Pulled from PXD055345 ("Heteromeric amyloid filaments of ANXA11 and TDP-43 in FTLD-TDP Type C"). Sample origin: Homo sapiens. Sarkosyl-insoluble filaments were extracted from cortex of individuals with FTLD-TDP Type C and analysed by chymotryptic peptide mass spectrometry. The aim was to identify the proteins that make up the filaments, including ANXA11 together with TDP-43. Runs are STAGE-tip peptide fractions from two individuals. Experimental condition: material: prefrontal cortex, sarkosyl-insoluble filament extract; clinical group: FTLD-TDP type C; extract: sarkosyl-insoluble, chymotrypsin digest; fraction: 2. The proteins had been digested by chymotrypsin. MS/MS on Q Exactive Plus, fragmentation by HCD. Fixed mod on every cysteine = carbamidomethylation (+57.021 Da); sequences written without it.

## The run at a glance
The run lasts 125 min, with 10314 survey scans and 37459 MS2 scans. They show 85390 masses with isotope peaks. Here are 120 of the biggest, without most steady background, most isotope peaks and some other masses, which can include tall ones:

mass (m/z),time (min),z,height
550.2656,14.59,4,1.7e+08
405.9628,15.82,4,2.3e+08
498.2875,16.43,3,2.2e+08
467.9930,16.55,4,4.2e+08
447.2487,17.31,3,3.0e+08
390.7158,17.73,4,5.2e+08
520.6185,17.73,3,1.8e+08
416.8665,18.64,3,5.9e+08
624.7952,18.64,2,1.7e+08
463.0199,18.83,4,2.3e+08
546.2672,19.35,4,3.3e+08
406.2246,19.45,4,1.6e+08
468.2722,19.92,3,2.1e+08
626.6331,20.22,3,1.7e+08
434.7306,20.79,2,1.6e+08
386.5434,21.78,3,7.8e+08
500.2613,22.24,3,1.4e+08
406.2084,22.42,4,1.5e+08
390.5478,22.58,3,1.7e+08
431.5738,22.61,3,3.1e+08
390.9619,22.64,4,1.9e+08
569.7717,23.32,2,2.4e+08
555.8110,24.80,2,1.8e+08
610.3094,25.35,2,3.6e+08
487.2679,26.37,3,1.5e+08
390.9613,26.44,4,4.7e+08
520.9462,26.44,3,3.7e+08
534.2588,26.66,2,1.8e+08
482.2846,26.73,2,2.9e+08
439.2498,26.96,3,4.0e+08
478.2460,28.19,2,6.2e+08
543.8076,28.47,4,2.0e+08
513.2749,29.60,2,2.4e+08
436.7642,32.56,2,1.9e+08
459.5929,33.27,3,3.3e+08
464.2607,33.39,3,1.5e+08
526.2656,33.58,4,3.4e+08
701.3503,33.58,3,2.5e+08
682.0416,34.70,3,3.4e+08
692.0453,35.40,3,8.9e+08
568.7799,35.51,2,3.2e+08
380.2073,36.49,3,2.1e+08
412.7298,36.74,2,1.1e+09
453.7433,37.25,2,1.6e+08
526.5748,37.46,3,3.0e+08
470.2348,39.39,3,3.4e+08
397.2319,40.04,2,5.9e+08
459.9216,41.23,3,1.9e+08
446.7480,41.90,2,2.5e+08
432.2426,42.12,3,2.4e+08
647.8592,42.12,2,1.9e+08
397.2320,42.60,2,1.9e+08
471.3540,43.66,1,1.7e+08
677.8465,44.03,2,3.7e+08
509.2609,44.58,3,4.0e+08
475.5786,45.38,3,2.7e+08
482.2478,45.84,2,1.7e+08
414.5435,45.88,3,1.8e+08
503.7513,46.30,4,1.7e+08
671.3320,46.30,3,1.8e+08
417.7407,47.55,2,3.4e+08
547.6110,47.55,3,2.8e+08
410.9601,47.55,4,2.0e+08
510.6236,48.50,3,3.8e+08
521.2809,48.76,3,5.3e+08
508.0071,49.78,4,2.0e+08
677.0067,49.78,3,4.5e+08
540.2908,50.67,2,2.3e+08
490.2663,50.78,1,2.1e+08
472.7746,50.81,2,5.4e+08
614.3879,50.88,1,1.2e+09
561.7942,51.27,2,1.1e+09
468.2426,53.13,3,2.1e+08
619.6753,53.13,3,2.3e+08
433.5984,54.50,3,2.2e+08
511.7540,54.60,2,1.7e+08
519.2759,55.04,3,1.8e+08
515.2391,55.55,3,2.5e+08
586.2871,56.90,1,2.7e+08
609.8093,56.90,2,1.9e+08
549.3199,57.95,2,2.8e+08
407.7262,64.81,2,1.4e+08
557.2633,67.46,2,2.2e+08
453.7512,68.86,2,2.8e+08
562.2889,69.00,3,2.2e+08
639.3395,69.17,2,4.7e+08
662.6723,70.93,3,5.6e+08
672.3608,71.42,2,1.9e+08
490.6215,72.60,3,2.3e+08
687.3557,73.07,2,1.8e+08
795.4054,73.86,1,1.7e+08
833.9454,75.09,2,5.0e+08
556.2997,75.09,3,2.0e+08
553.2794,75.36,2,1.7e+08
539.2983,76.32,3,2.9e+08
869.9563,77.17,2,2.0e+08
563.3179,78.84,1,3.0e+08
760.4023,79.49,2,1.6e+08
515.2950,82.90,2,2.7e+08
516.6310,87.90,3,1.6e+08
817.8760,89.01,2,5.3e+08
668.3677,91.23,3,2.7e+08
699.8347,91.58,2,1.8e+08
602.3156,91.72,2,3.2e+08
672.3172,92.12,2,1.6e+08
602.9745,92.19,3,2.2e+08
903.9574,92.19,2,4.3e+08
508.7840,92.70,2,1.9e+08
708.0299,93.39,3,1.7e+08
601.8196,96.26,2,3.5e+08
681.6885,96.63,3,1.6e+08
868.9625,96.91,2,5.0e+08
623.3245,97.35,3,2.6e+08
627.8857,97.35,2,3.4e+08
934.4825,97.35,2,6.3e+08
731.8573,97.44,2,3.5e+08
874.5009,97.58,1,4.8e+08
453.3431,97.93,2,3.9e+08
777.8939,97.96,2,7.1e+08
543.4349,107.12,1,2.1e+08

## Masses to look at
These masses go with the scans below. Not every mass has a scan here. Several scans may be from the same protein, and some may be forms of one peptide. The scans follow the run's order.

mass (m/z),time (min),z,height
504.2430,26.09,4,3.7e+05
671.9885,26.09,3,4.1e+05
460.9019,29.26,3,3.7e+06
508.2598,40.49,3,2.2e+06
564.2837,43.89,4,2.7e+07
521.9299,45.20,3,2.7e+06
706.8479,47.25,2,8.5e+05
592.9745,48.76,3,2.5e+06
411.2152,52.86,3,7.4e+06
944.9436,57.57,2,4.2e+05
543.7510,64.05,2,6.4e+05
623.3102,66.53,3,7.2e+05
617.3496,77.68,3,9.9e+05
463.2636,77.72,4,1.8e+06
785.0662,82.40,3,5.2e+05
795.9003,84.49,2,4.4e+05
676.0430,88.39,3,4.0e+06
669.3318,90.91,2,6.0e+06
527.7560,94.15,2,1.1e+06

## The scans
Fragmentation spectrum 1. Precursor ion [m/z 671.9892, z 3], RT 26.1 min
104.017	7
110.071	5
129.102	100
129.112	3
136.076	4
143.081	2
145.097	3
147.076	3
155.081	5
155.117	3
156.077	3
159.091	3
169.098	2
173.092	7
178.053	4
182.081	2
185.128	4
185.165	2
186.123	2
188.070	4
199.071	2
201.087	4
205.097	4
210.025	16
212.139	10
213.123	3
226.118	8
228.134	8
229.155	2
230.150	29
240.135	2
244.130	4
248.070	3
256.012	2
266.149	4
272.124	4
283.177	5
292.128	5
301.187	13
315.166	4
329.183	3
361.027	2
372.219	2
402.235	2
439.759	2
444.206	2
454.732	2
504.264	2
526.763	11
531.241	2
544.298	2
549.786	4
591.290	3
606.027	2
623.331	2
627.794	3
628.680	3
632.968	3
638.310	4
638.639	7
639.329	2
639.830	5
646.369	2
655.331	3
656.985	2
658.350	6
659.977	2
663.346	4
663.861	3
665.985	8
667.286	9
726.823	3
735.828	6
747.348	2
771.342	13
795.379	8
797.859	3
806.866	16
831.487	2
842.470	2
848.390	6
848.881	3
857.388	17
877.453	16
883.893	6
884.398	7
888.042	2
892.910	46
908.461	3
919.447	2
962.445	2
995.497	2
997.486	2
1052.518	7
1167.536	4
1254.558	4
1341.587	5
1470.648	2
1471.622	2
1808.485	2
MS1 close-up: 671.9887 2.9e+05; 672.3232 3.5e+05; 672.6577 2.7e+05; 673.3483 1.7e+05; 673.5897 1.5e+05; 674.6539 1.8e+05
Peptide call: TKATAAESSDGSIKKSCSW
Certainty: 99%
Not ruled out: none
From: Kalirin (KALRN, O60229)
Peak identities:
| m/z | ion |
|---|---|
| 892.91 | y(17)^2 |
| 230.15 | b(2) |
| 857.39 | y(16)^2 |
| 806.87 | y(15)^2 |
| 301.19 | b(3) |
| 771.34 | y(14)^2 |
| 526.76 | y(9)^2 |
| 212.14 | b(2)-18 |
| 667.29 | y(5) |
| 795.38 | y(6) |
| 665.99 | precursor-18^3 |
| 226.12 | int. ATA-18 |
| 228.13 | b(5)-18^2 |
| 638.64 | y(18)^3 M+1 |
| 173.09 | int. AT |
| 884.40 | y(17)-17^2 |
| 1052.52 | y(9) |
| 883.89 | y(17)-18^2 |
| 848.39 | y(16)-18^2 |
| 735.83 | y(13)^2 |
| 283.18 | b(3)-18 |
| 292.13 | y(2) |
| 155.08 | int. AT-18 |
| 201.09 | int. AE |
| 205.10 | y(1) |
| 1167.54 | y(10) |
| 244.13 | int. ATA |
| 315.17 | int. ATAA |
| 638.31 | y(18)^3 |
| 272.12 | int. AAE |
| 213.12 | b(2)-17 |
| 159.09 | imm(W) |
| 797.86 | y(15)-18^2 |
| 848.88 | y(16)-17^2 |
| 248.07 | int. SC |
| 908.46 | y(7) |
| 655.33 | b(7)-18 |
| 145.10 | int. AT-28 |
| 726.82 | y(13)-18^2 |
| 627.79 | y(11)^2 |
| 995.50 | y(8) |
| 962.45 | b(10) |
| 1470.65 | y(13) |
| 143.08 | int. AA |
| 402.24 | b(4) |
| 454.73 | y(7)^2 |

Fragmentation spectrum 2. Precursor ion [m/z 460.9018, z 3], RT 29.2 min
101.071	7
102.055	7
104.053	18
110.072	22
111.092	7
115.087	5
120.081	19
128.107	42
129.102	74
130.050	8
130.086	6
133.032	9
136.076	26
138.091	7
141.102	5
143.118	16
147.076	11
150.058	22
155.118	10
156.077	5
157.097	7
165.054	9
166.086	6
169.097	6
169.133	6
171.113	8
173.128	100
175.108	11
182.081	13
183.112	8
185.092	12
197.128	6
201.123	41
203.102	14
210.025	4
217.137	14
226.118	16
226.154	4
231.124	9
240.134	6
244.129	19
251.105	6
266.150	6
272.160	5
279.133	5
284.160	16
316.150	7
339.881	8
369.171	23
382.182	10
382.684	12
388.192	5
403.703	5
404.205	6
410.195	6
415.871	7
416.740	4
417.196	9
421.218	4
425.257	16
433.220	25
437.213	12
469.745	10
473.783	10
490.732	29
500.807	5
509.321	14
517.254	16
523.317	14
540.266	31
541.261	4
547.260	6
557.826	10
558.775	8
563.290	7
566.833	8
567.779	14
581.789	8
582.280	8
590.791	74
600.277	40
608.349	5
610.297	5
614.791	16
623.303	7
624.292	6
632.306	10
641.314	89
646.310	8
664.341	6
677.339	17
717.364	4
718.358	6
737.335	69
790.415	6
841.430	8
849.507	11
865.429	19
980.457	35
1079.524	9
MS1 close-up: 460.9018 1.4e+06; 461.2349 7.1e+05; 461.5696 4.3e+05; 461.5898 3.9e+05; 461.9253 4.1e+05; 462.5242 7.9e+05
Peptide call: VTTVDKHYRDF
Certainty: 99%
Not ruled out: none
From: Kalirin (KALRN, O60229)
Peak identities:
| m/z | ion |
|---|---|
| 173.13 | a(2) |
| 641.31 | y(10)^2 |
| 590.79 | y(9)^2 |
| 737.34 | y(5) |
| 201.12 | b(2) |
| 600.28 | y(4) |
| 980.46 | y(7) |
| 540.27 | y(8)^2 |
| 490.73 | y(7)^2 |
| 136.08 | imm(Y) |
| 433.22 | y(6)^2 |
| 369.17 | y(5)^2 |
| 110.07 | imm(H) |
| 865.43 | y(6) |
| 120.08 | imm(F) |
| 244.13 | int. DK |
| 284.16 | b(3)-18 |
| 203.10 | int. TT |
| 185.09 | int. TT-18 |
| 437.21 | y(3) |
| 175.11 | int. TT-28 |
| 632.31 | y(10)-18^2 |
| 417.20 | int. TTVD |
| 1079.52 | y(8) |
| 582.28 | y(9)-17^2 |
| 183.11 | b(2)-18 |
| 581.79 | y(9)-18^2 |
| 316.15 | int. TVD |
| 166.09 | y(1) |

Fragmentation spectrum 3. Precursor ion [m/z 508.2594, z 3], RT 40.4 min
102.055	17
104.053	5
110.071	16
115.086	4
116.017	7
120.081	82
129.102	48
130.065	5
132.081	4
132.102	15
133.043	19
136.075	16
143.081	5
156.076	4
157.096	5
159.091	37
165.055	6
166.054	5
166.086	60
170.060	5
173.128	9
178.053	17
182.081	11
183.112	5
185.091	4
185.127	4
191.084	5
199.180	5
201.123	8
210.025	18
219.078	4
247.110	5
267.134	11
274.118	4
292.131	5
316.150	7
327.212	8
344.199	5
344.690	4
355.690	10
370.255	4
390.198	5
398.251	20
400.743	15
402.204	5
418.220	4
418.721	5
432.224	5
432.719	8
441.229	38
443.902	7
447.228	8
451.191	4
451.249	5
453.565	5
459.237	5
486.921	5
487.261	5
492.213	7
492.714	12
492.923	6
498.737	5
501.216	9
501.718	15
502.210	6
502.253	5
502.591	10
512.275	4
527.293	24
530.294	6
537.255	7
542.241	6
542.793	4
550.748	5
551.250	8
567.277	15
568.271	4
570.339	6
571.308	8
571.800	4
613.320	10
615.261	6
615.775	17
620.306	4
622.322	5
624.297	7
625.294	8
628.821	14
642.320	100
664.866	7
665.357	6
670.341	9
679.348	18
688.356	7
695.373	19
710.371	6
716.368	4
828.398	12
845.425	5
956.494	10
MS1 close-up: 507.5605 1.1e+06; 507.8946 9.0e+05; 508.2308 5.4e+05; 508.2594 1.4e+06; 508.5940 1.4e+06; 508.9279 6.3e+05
Peptide call: RVAAEDWKKGDTF
Certainty: 99%
Not ruled out: none
From: Immunoglobulin heavy constant alpha 1 (IGHA1, P01876)
Peak identities:
| m/z | ion |
|---|---|
| 642.32 | b(6) |
| 120.08 | b(2)-17^2 |
| 166.09 | y(1) |
| 441.23 | y(7)^2 |
| 159.09 | imm(W) |
| 527.29 | b(5) |
| 398.25 | b(4) |
| 695.37 | y(6) |
| 679.35 | b(12)^2 |
| 102.06 | imm(E) |
| 567.28 | y(5) |
| 628.82 | b(11)^2 |
| 828.40 | b(7) |
| 267.13 | y(2) |
| 956.49 | b(8) |
| 670.34 | b(12)-18^2 |
| 327.21 | b(3) |
| 571.31 | b(10)^2 |
| 432.72 | y(7)-17^2 |
| 625.29 | b(6)-17 |
| 502.25 | precursor-18^3 |
| 143.08 | int. AA |
| 432.22 | y(7)-18^2 |
| 370.26 | a(4) |
| 620.31 | b(11)-17^2 |
| 115.09 | int. AA-28 |
| 542.79 | b(9)^2 |

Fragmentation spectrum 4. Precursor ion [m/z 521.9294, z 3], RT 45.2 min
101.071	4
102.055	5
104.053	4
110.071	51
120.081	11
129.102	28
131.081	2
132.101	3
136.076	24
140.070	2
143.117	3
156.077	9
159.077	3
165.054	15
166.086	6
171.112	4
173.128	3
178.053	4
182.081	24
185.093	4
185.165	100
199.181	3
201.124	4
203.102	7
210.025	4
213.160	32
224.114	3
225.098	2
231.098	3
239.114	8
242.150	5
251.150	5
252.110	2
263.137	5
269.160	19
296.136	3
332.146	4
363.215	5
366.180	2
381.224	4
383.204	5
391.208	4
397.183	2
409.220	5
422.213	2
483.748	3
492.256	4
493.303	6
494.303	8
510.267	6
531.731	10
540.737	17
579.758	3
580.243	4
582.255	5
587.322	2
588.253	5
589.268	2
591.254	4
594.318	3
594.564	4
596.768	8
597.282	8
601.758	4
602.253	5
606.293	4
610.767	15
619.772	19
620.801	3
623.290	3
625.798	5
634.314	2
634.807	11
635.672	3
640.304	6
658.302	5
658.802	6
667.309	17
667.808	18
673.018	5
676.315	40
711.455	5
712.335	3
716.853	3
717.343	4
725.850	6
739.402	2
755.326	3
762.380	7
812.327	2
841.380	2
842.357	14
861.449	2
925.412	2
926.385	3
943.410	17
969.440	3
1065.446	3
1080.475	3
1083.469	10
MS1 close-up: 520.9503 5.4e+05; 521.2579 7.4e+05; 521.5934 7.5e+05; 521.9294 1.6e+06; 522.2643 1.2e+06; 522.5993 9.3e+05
Peptide call: LVLGTHTSDEQNHL
Certainty: 99%
Not ruled out: none
From: Histone-binding protein RBBP4 (RBBP4, Q09028) (or a close relative)
Peak identities:
| m/z | ion |
|---|---|
| 185.17 | a(2) |
| 110.07 | imm(H) |
| 676.32 | y(12)^2 |
| 213.16 | b(2) |
| 269.16 | y(2) |
| 619.77 | y(11)^2 |
| 667.81 | y(12)-17^2 |
| 667.31 | y(12)-18^2 |
| 943.41 | y(8) |
| 540.74 | y(9)^2 |
| 610.77 | y(11)-18^2 |
| 842.36 | y(7) |
| 531.73 | y(9)-18^2 |
| 239.11 | int. TH |
| 725.85 | y(13)^2 |
| 640.30 | y(5) |
| 409.22 | int. LGTH |
| 251.15 | y(2)-18 |
| 102.06 | imm(E) |
| 582.26 | y(10)-18^2 |
| 383.20 | y(3) |
| 717.34 | y(13)-17^2 |
| 171.11 | int. LG |
| 101.07 | imm(Q) |
| 591.25 | y(10)^2 |
| 1080.48 | y(9) |
| 159.08 | int. GT |
| 926.39 | y(8)-17 |
| 296.14 | int. GTH |
| 755.33 | y(6) |
| 143.12 | int. LG-28 |
| 716.85 | b(13)^2 |
| 132.10 | y(1) |
| 224.11 | int. NH-28 |
| 397.18 | int. GTHT |
| 252.11 | int. NH |
| 131.08 | int. GT-28 |
| 366.18 | y(3)-17 |
| 925.41 | y(8)-18 |

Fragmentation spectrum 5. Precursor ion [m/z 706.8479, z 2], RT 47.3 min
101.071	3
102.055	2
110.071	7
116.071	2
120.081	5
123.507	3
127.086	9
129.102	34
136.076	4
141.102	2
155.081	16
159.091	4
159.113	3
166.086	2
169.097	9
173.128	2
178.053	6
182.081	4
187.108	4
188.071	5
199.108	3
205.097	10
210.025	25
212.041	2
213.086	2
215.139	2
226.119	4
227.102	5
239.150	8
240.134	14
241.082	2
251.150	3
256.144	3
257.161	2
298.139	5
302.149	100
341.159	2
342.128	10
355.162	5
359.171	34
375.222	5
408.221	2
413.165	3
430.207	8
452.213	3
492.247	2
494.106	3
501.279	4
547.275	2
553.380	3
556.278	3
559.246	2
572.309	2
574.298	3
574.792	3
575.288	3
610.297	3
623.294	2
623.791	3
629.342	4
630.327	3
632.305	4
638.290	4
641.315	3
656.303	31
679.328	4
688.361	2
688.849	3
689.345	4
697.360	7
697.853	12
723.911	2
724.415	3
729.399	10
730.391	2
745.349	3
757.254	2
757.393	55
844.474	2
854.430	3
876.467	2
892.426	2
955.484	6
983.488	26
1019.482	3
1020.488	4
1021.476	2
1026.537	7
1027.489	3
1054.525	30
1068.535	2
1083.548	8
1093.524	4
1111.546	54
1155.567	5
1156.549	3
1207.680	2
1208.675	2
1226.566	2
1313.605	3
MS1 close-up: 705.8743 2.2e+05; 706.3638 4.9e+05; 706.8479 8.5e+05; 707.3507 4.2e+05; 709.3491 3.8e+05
Peptide call: VSASRAGQPEAGPW
Certainty: 99%
Not ruled out: none
From: Peroxisomal leader peptide-processing protease (TYSND1, Q2T9J0)
Peak identities:
| m/z | ion |
|---|---|
| 302.15 | y(2) |
| 757.39 | b(8) |
| 1111.55 | b(12) |
| 359.17 | y(3) |
| 656.30 | y(6) |
| 1054.53 | b(11) |
| 983.49 | b(10) |
| 155.08 | int. GP |
| 240.13 | b(3)-18 |
| 205.10 | y(1) |
| 729.40 | a(8) |
| 127.09 | int. GP-28 |
| 169.10 | b(2)-18 |
| 1083.55 | a(12) |
| 430.21 | y(4) |
| 1026.54 | a(11) |
| 355.16 | int. QPE |
| 298.14 | int. PEA |
| 227.10 | int. PE |
| 226.12 | int. QP |
| 501.28 | b(5) |
| 159.09 | imm(W) |
| 629.34 | b(7) |
| 187.11 | b(2) |
| 1093.52 | b(12)-18 |
| 638.29 | y(6)-18 |
| 101.07 | imm(Q) |
| 556.28 | b(12)^2 |
| 159.11 | a(2) |
| 199.11 | int. PE-28 |
| 452.21 | int. PEAGP |
| 341.16 | y(3)-18 |
| 572.31 | b(6) |
| 102.06 | imm(E) |
| 492.25 | b(10)^2 |
| 547.28 | b(12)-18^2 |
| 559.25 | y(5) |

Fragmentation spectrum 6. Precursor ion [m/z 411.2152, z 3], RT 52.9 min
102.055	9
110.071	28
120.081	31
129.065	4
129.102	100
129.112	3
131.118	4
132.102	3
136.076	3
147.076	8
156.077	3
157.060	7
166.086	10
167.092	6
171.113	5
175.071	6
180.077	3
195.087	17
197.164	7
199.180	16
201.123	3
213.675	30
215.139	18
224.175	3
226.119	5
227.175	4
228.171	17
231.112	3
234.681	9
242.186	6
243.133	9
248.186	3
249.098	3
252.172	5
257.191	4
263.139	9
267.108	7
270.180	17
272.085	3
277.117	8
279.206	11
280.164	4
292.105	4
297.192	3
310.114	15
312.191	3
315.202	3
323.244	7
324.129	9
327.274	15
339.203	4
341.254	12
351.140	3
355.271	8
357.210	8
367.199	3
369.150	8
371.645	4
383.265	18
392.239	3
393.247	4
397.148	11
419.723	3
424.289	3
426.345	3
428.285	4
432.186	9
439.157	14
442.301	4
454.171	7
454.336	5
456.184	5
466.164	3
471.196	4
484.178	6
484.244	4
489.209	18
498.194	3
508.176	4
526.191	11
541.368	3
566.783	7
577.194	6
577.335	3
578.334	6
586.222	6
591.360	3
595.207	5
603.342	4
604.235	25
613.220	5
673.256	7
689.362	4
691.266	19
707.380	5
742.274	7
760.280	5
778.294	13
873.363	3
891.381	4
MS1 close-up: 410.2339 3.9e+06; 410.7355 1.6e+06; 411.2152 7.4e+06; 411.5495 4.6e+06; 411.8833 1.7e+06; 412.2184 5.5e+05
Peptide call: VKLISSDGHEF
Certainty: 99%
Not ruled out: none
From: Elongin-C (ELOC, Q15369)
Peak identities:
| m/z | ion |
|---|---|
| 120.08 | imm(F) |
| 110.07 | imm(H) |
| 604.24 | y(5) |
| 691.27 | y(6) |
| 489.21 | y(4) |
| 228.17 | b(2) |
| 310.11 | int. DGH |
| 439.16 | int. DGHE |
| 778.29 | y(7) |
| 341.25 | b(3) |
| 397.15 | int. SDGH |
| 166.09 | y(1) |
| 432.19 | y(3) |
| 102.06 | imm(E) |
| 324.13 | int. GHE |
| 355.27 | int. KLI |
| 277.12 | y(2)-18 |
| 323.24 | b(3)-18 |
| 673.26 | y(6)-18 |
| 566.78 | y(10)^2 |
| 586.22 | y(5)-18 |
| 454.34 | b(4) |
| 760.28 | y(7)-18 |
| 442.30 | int. KLIS |
| 471.20 | y(4)-18 |
| 891.38 | y(8) |
| 426.35 | a(4) |
| 541.37 | b(5) |
| 873.36 | y(8)-18 |

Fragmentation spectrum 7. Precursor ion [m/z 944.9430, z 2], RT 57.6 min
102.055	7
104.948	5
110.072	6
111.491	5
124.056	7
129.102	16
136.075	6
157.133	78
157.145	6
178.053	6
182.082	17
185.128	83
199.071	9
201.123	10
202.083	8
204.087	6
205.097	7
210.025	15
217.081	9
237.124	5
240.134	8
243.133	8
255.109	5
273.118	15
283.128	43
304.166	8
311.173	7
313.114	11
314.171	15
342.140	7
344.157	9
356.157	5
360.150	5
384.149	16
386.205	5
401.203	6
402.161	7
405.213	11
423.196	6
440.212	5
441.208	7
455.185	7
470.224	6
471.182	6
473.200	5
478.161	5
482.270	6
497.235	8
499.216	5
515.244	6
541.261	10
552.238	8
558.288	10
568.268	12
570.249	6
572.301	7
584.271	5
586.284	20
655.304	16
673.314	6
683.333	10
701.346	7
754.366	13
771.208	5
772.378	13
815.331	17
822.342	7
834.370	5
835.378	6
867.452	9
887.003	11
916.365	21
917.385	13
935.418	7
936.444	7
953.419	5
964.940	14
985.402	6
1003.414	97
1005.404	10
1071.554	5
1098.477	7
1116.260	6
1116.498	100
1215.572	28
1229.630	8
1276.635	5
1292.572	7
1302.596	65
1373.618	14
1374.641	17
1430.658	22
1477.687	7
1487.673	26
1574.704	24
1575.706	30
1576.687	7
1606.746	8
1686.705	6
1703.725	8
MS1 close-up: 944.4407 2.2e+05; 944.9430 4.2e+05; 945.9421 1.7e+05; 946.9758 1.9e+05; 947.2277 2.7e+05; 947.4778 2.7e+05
Peptide call: ALESGGASVISTRCSETY as its M+1 isotope
Certainty: 99%
Not ruled out: none
From: SUN domain-containing protein 2 (SUN2, Q9UH99)
Peak identities:
| m/z | ion |
|---|---|
| 1116.50 | y(9) |
| 1003.41 | y(8) |
| 185.13 | b(2) |
| 157.13 | a(2) |
| 1302.60 | y(11) |
| 283.13 | y(2) |
| 1575.71 | y(15) M+1 |
| 1215.57 | y(10) |
| 1487.67 | y(14) |
| 1574.70 | y(15) |
| 1430.66 | y(13) |
| 916.37 | y(7) |
| 586.28 | b(7) |
| 815.33 | y(6) |
| 182.08 | y(1) |
| 655.30 | b(8)-18 |
| 273.12 | int. SGGA |
| 314.17 | b(3) |
| 1373.62 | y(12) |
| 772.38 | b(9) |
| 754.37 | b(9)-18 |
| 568.27 | b(7)-18 |
| 201.12 | int. IS |
| 558.29 | a(7) |
| 199.07 | int. ES-18 |
| 217.08 | int. ES |
| 867.45 | b(10)-18 |
| 1229.63 | b(13) |
| 497.24 | b(6)-18 |
| 202.08 | int. SGG |
| 243.13 | int. LE |
| 1703.73 | y(16) |
| 935.42 | precursor-18^2 |
| 102.06 | imm(E) |
| 1098.48 | y(9)-18 |
| 673.31 | b(8) |
| 985.40 | y(8)-18 |
| 401.20 | b(4) |
| 1686.71 | y(16)-17 |
| 136.08 | imm(Y) |
| 515.24 | b(6) |
| 478.16 | int. CSET |
| 440.21 | b(5)-18 |

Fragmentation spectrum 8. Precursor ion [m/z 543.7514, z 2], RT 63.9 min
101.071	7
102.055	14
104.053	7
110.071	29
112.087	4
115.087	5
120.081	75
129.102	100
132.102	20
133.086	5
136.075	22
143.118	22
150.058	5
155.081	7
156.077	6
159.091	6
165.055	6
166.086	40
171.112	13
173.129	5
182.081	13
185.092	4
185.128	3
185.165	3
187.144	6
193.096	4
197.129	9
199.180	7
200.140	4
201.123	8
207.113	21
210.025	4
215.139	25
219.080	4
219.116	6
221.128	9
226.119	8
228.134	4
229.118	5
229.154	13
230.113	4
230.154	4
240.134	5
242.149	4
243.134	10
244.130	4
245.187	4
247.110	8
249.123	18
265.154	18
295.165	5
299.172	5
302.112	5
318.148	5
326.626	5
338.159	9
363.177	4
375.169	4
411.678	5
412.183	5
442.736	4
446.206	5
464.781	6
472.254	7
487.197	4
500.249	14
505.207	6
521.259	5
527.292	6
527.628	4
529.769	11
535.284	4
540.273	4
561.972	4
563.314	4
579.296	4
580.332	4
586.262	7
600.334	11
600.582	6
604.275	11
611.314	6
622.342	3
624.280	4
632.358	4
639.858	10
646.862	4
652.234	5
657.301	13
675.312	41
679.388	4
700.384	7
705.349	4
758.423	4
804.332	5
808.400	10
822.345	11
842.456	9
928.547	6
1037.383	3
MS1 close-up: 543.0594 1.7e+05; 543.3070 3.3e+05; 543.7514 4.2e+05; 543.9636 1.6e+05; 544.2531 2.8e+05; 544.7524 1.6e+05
Peptide call: AVM(+15.99)GASAAM(+15.99)VF
Certainty: 99%
Not ruled out: none
From: V-type proton ATPase 16 kDa proteolipid subunit c (ATP6V0C, P27449)
Peak identities:
| m/z | ion |
|---|---|
| 120.08 | imm(F) |
| 675.31 | b(8) |
| 166.09 | y(1) |
| 143.12 | a(2) |
| 265.15 | y(2) |
| 171.11 | b(2) |
| 657.30 | b(8)-18 |
| 822.35 | b(9) |
| 604.28 | b(7) |
| 586.26 | b(7)-18 |
| 104.05 | imm(M) |
| 611.31 | b(8)-64 |
| 318.15 | b(3) |
| 446.21 | b(5) |
| 804.33 | b(9)-18 |
| 375.17 | b(4) |
| 230.11 | int. ASA |
| 540.27 | b(7)-64 |

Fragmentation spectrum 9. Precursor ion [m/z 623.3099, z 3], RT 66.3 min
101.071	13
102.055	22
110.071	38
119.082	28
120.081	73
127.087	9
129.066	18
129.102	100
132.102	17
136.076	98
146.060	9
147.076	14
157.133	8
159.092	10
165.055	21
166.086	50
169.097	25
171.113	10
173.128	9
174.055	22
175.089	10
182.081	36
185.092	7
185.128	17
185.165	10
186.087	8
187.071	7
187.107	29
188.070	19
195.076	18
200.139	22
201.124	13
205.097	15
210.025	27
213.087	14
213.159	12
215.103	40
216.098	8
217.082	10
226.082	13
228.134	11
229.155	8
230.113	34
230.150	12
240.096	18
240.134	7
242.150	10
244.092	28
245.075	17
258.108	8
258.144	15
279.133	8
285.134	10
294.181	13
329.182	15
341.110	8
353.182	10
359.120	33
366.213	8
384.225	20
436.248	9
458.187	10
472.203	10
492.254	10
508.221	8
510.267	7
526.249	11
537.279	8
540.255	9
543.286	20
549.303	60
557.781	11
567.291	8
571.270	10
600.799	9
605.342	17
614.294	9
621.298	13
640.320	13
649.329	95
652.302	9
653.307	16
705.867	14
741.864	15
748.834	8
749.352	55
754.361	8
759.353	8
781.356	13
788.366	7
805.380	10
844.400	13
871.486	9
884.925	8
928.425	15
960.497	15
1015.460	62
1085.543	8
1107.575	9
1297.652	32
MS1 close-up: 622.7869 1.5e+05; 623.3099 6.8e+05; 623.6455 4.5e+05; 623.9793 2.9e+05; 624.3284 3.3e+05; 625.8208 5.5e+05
Peptide call: VDENLPDGTHLQPGTKF
Certainty: 99%
Not ruled out: none
From: Next to BRCA1 gene 1 protein (NBR1, Q14596)
Peak identities:
| m/z | ion |
|---|---|
| 649.33 | y(12)^2 |
| 120.08 | imm(F) |
| 549.30 | y(5) |
| 166.09 | y(1) |
| 215.10 | b(2) |
| 110.07 | imm(H) |
| 359.12 | int. DEN |
| 1297.65 | y(12) |
| 187.11 | a(2) |
| 102.06 | imm(E) |
| 543.29 | y(10)^2 |
| 384.23 | int. PGTK |
| 705.87 | y(13)^2 |
| 101.07 | imm(Q) |
| 621.30 | int. PDGTHL |
| 294.18 | y(2) |
| 640.32 | y(12)-18^2 |
| 458.19 | b(4) |
| 571.27 | b(5) |
| 472.20 | int. DENL |
| 600.80 | y(11)^2 |
| 884.93 | y(16)^2 |
| 341.11 | int. DEN-18 |

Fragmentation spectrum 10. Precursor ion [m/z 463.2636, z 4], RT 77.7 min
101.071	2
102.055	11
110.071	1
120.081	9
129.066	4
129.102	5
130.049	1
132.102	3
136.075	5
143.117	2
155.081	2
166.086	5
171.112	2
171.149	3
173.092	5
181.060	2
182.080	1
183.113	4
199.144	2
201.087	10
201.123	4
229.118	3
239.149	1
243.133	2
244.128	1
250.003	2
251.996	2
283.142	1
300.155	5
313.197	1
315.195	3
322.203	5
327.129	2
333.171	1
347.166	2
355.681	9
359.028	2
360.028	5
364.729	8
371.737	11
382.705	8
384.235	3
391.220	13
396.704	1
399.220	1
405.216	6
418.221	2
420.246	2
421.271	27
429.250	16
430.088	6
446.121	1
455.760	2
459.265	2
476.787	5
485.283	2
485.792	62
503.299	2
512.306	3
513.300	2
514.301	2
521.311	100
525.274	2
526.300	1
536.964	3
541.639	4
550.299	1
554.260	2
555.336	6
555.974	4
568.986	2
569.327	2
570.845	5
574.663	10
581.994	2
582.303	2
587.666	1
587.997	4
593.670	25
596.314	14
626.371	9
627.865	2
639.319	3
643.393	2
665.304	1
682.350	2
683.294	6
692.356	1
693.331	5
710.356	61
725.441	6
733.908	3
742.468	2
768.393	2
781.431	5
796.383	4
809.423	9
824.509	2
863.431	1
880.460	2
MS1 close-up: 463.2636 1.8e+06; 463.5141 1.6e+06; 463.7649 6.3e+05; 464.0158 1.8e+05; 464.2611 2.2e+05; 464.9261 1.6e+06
Peptide call: AGVRPDNVAEVVAGARRL
Certainty: 90%
Not ruled out: none
Peak identities:
| m/z | ion |
|---|---|
| 521.31 | y(10)^2 |
| 485.79 | y(9)^2 |
| 710.36 | b(7) |
| 421.27 | y(8)^2 |
| 593.67 | y(17)^3 |
| 596.31 | b(6) |
| 371.74 | y(7)^2 |
| 102.06 | imm(E) |
| 201.09 | int. AE |
| 574.66 | y(16)^3 |
| 626.37 | y(6)-17 |
| 355.68 | b(7)^2 |
| 809.42 | b(8) |
| 555.34 | y(5)-17 |
| 725.44 | y(7)-17 |
| 405.22 | b(8)^2 |
| 476.79 | y(9)-18^2 |
| 693.33 | b(7)-17 |
| 322.20 | y(6)^2 |
| 781.43 | a(8) |
| 173.09 | int. AE-28 |
| 300.16 | int. VAE |
| 570.85 | y(11)^2 |
| 201.12 | int. EV-28 |
| 541.64 | y(15)^3 |
| 129.07 | b(2) |
| 512.31 | y(10)-18^2 |
| 229.12 | int. EV |
| 384.24 | b(4) |
| 733.91 | y(14)^2 |
| 132.10 | y(1) |
| 171.15 | int. VV-28 |
| 101.07 | a(2) |
| 627.87 | y(12)^2 |
| 347.17 | b(7)-17^2 |
| 742.47 | y(7) |
| 643.39 | y(6) |
| 171.11 | int. VA |
| 199.14 | int. VV |
| 143.12 | int. VA-28 |
| 824.51 | y(8)-17 |
| 880.46 | b(9) |
| 327.13 | int. PDN |
| 396.70 | b(8)-17^2 |
| 863.43 | b(9)-17 |
| 313.20 | int. GVR |
| 399.22 | int. VAEV |

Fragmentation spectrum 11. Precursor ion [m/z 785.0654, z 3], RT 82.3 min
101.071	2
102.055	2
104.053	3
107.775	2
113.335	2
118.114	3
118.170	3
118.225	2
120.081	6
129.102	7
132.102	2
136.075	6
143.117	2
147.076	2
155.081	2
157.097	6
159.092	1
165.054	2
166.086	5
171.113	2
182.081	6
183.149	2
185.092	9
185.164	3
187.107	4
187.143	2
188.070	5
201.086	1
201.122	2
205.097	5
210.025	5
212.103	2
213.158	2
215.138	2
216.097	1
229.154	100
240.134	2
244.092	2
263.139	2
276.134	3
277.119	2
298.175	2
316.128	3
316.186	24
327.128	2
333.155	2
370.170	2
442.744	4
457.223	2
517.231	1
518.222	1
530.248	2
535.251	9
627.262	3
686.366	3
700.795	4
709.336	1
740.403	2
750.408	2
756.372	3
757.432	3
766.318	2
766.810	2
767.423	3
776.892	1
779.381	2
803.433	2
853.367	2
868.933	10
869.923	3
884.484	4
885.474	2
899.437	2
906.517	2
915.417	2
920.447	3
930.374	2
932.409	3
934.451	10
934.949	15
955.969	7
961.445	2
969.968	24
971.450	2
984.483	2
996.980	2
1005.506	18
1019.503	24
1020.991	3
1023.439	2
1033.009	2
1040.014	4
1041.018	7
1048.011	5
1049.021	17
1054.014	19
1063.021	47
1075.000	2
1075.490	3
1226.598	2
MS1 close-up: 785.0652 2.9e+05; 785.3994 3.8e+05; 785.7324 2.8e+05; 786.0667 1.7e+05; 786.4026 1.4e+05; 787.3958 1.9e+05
Peptide call: GVRLGQEEVEEERGPAMAVSPL
Certainty: 99%
Not ruled out: none
From: Peroxisomal leader peptide-processing protease (TYSND1, Q2T9J0)
Peak identities:
| m/z | ion |
|---|---|
| 229.15 | y(2) |
| 1063.02 | b(20)^2 |
| 316.19 | y(3) |
| 969.97 | b(18)^2 |
| 1019.50 | b(19)^2 |
| 1054.01 | b(20)-18^2 |
| 934.95 | b(17)^2 M+1 |
| 934.45 | b(17)^2 |
| 868.93 | b(16)^2 |
| 185.09 | int. SP |
| 129.10 | a(2) |
| 157.10 | b(2) |
| 187.11 | int. VS |
| 104.05 | imm(M) |
| 756.37 | b(13)^2 |
| 1020.99 | y(19)^2 |
| 102.06 | imm(E) |
| 101.07 | imm(Q) |
| 132.10 | y(1) |
| 1226.60 | b(11) |
| 171.11 | int. LG |
| 740.40 | b(7) |
| 298.18 | y(3)-18 |
| 779.38 | precursor-17^3 |
| 155.08 | int. GP |
| 143.12 | int. LG-28 |

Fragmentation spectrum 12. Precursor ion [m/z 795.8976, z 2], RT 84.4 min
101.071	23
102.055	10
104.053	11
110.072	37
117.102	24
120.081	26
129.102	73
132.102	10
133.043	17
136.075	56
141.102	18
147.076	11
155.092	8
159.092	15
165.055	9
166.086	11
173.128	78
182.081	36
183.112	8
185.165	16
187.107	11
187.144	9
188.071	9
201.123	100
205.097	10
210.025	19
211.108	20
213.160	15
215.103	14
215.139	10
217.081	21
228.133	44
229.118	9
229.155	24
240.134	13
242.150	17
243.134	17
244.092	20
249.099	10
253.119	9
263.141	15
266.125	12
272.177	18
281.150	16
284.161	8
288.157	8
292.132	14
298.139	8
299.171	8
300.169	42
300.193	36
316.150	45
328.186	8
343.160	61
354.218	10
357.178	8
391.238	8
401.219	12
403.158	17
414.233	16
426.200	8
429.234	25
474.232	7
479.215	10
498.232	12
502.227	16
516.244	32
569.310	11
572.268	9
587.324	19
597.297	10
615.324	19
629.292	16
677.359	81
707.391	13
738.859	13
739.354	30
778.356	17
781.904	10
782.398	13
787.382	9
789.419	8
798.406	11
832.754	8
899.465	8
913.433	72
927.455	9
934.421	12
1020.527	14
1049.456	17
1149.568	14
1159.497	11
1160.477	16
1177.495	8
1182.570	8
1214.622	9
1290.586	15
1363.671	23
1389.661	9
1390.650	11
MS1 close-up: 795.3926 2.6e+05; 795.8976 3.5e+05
Peptide call: TVVLQDFSAGHSSEL as its M+1 isotope
Certainty: 99%
Not ruled out: none
From: Kalirin (KALRN, O60229)
Peak identities:
| m/z | ion |
|---|---|
| 201.12 | b(2) |
| 173.13 | a(2) |
| 110.07 | imm(H) |
| 300.19 | b(3) |
| 120.08 | imm(F) |
| 101.07 | imm(Q) |
| 1049.46 | y(10) |
| 243.13 | y(2)-18 |
| 1160.48 | y(11)-17 |
| 629.29 | y(6) |
| 1290.59 | y(12) |
| 266.13 | int. AGH |
| 934.42 | y(9) |
| 1159.50 | y(11)-18 |
| 102.06 | imm(E) |
| 132.10 | y(1) |
| 1389.66 | y(13) |
| 572.27 | y(5) |
| 1177.50 | y(11) |
| 183.11 | b(2)-18 |
| 357.18 | int. LQD |

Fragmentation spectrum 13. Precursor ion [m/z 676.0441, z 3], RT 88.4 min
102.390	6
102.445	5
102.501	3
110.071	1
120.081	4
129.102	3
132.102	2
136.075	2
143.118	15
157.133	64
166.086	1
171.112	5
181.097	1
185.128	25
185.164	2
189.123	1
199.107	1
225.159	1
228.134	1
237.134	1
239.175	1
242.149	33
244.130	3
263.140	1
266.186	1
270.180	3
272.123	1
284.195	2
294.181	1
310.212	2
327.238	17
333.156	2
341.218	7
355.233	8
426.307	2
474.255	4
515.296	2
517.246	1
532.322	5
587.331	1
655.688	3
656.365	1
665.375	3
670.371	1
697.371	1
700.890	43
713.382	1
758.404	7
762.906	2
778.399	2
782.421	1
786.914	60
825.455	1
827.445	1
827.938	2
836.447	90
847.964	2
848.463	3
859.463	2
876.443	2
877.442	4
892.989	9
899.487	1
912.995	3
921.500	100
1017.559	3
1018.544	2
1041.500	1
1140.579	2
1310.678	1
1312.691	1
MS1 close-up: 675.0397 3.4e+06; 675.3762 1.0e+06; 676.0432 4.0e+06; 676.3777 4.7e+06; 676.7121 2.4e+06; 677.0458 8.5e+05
Peptide call: AIGIVGDAGVRGTAQQPRLF
Certainty: 99%
Not ruled out: none
From: V-type proton ATPase 16 kDa proteolipid subunit c (ATP6V0C, P27449)
Peak identities:
| m/z | ion |
|---|---|
| 921.50 | y(18)^2 |
| 836.45 | y(16)^2 |
| 157.13 | a(2) |
| 786.91 | y(15)^2 |
| 700.89 | y(13)^2 |
| 242.15 | b(3) |
| 185.13 | b(2) |
| 327.24 | a(4) |
| 143.12 | int. IG-28 |
| 892.99 | y(17)^2 |
| 355.23 | b(4) |
| 758.40 | y(14)^2 |
| 171.11 | int. IG |
| 532.32 | y(4) |
| 120.08 | imm(F) |
| 665.38 | y(12)^2 |
| 913.00 | y(18)-17^2 |
| 270.18 | int. GIV |
| 827.94 | y(16)-17^2 |
| 284.20 | int. IGI |
| 515.30 | y(4)-17 |
| 778.40 | y(15)-17^2 |
| 656.37 | y(12)-18^2 |
| 827.45 | y(16)-18^2 |
| 670.37 | precursor-17^3 |
| 228.13 | int. AGV |
| 272.12 | int. VGD |
| 166.09 | y(1) |
| 587.33 | y(10)^2 |

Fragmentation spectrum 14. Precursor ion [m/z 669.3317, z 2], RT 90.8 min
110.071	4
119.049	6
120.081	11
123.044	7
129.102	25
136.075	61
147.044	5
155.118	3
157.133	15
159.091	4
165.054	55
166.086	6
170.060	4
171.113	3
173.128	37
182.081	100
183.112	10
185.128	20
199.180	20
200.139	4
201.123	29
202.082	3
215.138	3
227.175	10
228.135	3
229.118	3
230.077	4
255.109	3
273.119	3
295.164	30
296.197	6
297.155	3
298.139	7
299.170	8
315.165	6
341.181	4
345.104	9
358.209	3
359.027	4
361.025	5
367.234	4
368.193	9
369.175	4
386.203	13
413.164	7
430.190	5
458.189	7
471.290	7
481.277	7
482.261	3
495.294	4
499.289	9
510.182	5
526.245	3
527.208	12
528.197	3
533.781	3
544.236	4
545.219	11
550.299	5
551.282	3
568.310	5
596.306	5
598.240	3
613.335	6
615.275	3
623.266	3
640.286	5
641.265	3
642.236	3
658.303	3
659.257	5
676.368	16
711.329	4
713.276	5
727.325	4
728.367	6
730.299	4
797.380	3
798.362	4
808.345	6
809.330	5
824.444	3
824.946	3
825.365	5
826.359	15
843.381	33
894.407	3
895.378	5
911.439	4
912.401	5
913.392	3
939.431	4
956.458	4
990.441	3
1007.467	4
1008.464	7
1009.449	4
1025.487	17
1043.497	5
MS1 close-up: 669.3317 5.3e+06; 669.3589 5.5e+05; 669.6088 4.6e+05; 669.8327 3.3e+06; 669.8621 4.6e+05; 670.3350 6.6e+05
Peptide call: IANSLNDDISLY
Certainty: 99%
Not ruled out: none
From: V-type proton ATPase 16 kDa proteolipid subunit c (ATP6V0C, P27449)
Peak identities:
| m/z | ion |
|---|---|
| 182.08 | y(1) |
| 136.08 | imm(Y) |
| 173.13 | int. SL-28 |
| 843.38 | b(8) |
| 295.16 | y(2) |
| 201.12 | int. SL |
| 185.13 | b(2) |
| 1025.49 | b(10)-18 |
| 826.36 | b(8)-17 |
| 157.13 | a(2) |
| 386.20 | b(4) |
| 183.11 | int. SL-18 |
| 499.29 | b(5) |
| 368.19 | b(4)-18 |
| 345.10 | int. NDD |
| 299.17 | b(3) |
| 471.29 | a(5) |
| 481.28 | b(5)-18 |
| 458.19 | int. LNDD |
| 315.17 | int. NSL |
| 613.34 | b(6) |
| 825.37 | b(8)-18 |
| 1043.50 | b(10) |
| 430.19 | int. SLND |
| 596.31 | b(6)-17 |
| 369.18 | b(4)-17 |
| 711.33 | b(7)-17 |
| 956.46 | b(9) |
| 200.14 | int. LN-28 |
| 230.08 | int. ND |
| 939.43 | b(9)-17 |
| 202.08 | int. NS |
| 482.26 | b(5)-17 |
| 297.16 | int. NSL-18 |
| 358.21 | a(4) |
| 255.11 | int. ANS-18 |
| 273.12 | int. ANS |
| 228.14 | int. LN |
| 229.12 | int. DI |

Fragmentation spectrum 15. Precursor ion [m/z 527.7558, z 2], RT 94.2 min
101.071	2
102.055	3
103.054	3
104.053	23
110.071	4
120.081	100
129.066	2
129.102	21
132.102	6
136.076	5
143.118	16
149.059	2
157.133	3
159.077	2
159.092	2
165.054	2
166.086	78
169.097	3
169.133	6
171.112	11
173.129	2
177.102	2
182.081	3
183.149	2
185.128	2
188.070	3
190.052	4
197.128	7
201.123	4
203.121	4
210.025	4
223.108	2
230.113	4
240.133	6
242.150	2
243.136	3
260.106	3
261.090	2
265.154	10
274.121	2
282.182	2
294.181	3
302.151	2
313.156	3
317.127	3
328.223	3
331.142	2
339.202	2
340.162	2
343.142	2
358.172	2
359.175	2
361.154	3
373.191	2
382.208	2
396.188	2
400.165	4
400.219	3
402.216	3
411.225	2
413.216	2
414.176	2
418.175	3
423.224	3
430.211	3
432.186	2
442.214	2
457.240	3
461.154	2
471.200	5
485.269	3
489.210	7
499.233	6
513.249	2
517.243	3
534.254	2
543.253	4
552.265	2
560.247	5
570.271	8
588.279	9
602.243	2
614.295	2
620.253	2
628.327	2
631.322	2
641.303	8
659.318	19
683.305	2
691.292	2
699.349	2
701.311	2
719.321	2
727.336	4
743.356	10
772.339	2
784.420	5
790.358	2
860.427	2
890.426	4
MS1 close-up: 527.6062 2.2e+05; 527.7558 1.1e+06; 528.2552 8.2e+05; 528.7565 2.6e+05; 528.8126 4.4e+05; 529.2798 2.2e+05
Compared with scan 8, this peptide measures about 31.99 Da lighter. Shared peaks include scan 8's b(2), y(1) and y(2). Shifted by that mass: that scan's b(9) to 790.36.
Peptide call: AVMGASAAMVF
Certainty: 99%
Not ruled out: none
From: V-type proton ATPase 16 kDa proteolipid subunit c (ATP6V0C, P27449)
Peak identities:
| m/z | ion |
|---|---|
| 120.08 | imm(F) |
| 166.09 | y(1) |
| 104.05 | imm(M) |
| 659.32 | b(8) |
| 143.12 | a(2) |
| 171.11 | b(2) |
| 265.15 | y(2) |
| 588.28 | b(7) |
| 641.30 | b(8)-18 |
| 570.27 | b(7)-18 |
| 499.23 | b(6)-18 |
| 230.11 | int. ASA |
| 430.21 | b(5) |
| 517.24 | b(6) |
| 260.11 | int. MGA |
| 361.15 | int. SAAM |
| 402.22 | a(5) |
| 359.18 | b(4) |
| 772.34 | b(9)-18 |
| 373.19 | int. AAMV |
| 274.12 | int. AAM |
| 790.36 | b(9) |
| 101.07 | int. GA-28 |
| 631.32 | a(8) |
| 159.08 | int. AS |
| 129.07 | int. GA |
| 302.15 | b(3) |

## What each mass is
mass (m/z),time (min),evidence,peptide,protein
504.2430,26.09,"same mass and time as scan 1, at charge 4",TKATAAESSDGSIKKSCSW,KALRN
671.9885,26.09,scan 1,TKATAAESSDGSIKKSCSW,KALRN
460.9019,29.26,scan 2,VTTVDKHYRDF,KALRN
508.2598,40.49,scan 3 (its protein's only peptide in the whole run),RVAAEDWKKGDTF,IGHA1 (rests on one peptide)
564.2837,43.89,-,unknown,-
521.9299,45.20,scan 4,LVLGTHTSDEQNHL,RBBP4 (or a close relative)
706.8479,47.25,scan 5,VSASRAGQPEAGPW,TYSND1
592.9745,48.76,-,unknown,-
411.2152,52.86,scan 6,VKLISSDGHEF,ELOC
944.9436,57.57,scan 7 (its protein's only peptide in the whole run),ALESGGASVISTRCSETY as its M+1 isotope,SUN2 (rests on one peptide)
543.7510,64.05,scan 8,AVM(+15.99)GASAAM(+15.99)VF,ATP6V0C
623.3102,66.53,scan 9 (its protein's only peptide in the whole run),VDENLPDGTHLQPGTKF,NBR1 (rests on one peptide)
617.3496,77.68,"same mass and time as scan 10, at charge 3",AGVRPDNVAEVVAGARRL,-
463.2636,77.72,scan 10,AGVRPDNVAEVVAGARRL,-
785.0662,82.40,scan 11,GVRLGQEEVEEERGPAMAVSPL,TYSND1
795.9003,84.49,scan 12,TVVLQDFSAGHSSEL as its M+1 isotope,KALRN
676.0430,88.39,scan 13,AIGIVGDAGVRGTAQQPRLF,ATP6V0C
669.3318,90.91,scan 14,IANSLNDDISLY,ATP6V0C
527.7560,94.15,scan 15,AVMGASAAMVF,ATP6V0C

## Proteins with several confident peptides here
- Scans 1, 2 and 12: 3 peptides of Kalirin (KALRN, O60229). These scans cover residues 1213-1223, 1651-1665 and 2385-2403 of its 2986 residues.
- Scans 5 and 11: 2 peptides of Peroxisomal leader peptide-processing protease (TYSND1, Q2T9J0). These scans cover residues 19-32 and 189-210 of its 566 residues.
- Scans 8, 13, 14 and 15: 3 peptides of V-type proton ATPase 16 kDa proteolipid subunit c (ATP6V0C, P27449). These scans cover residues 15-25, 76-87 and 109-128 of its 155 residues.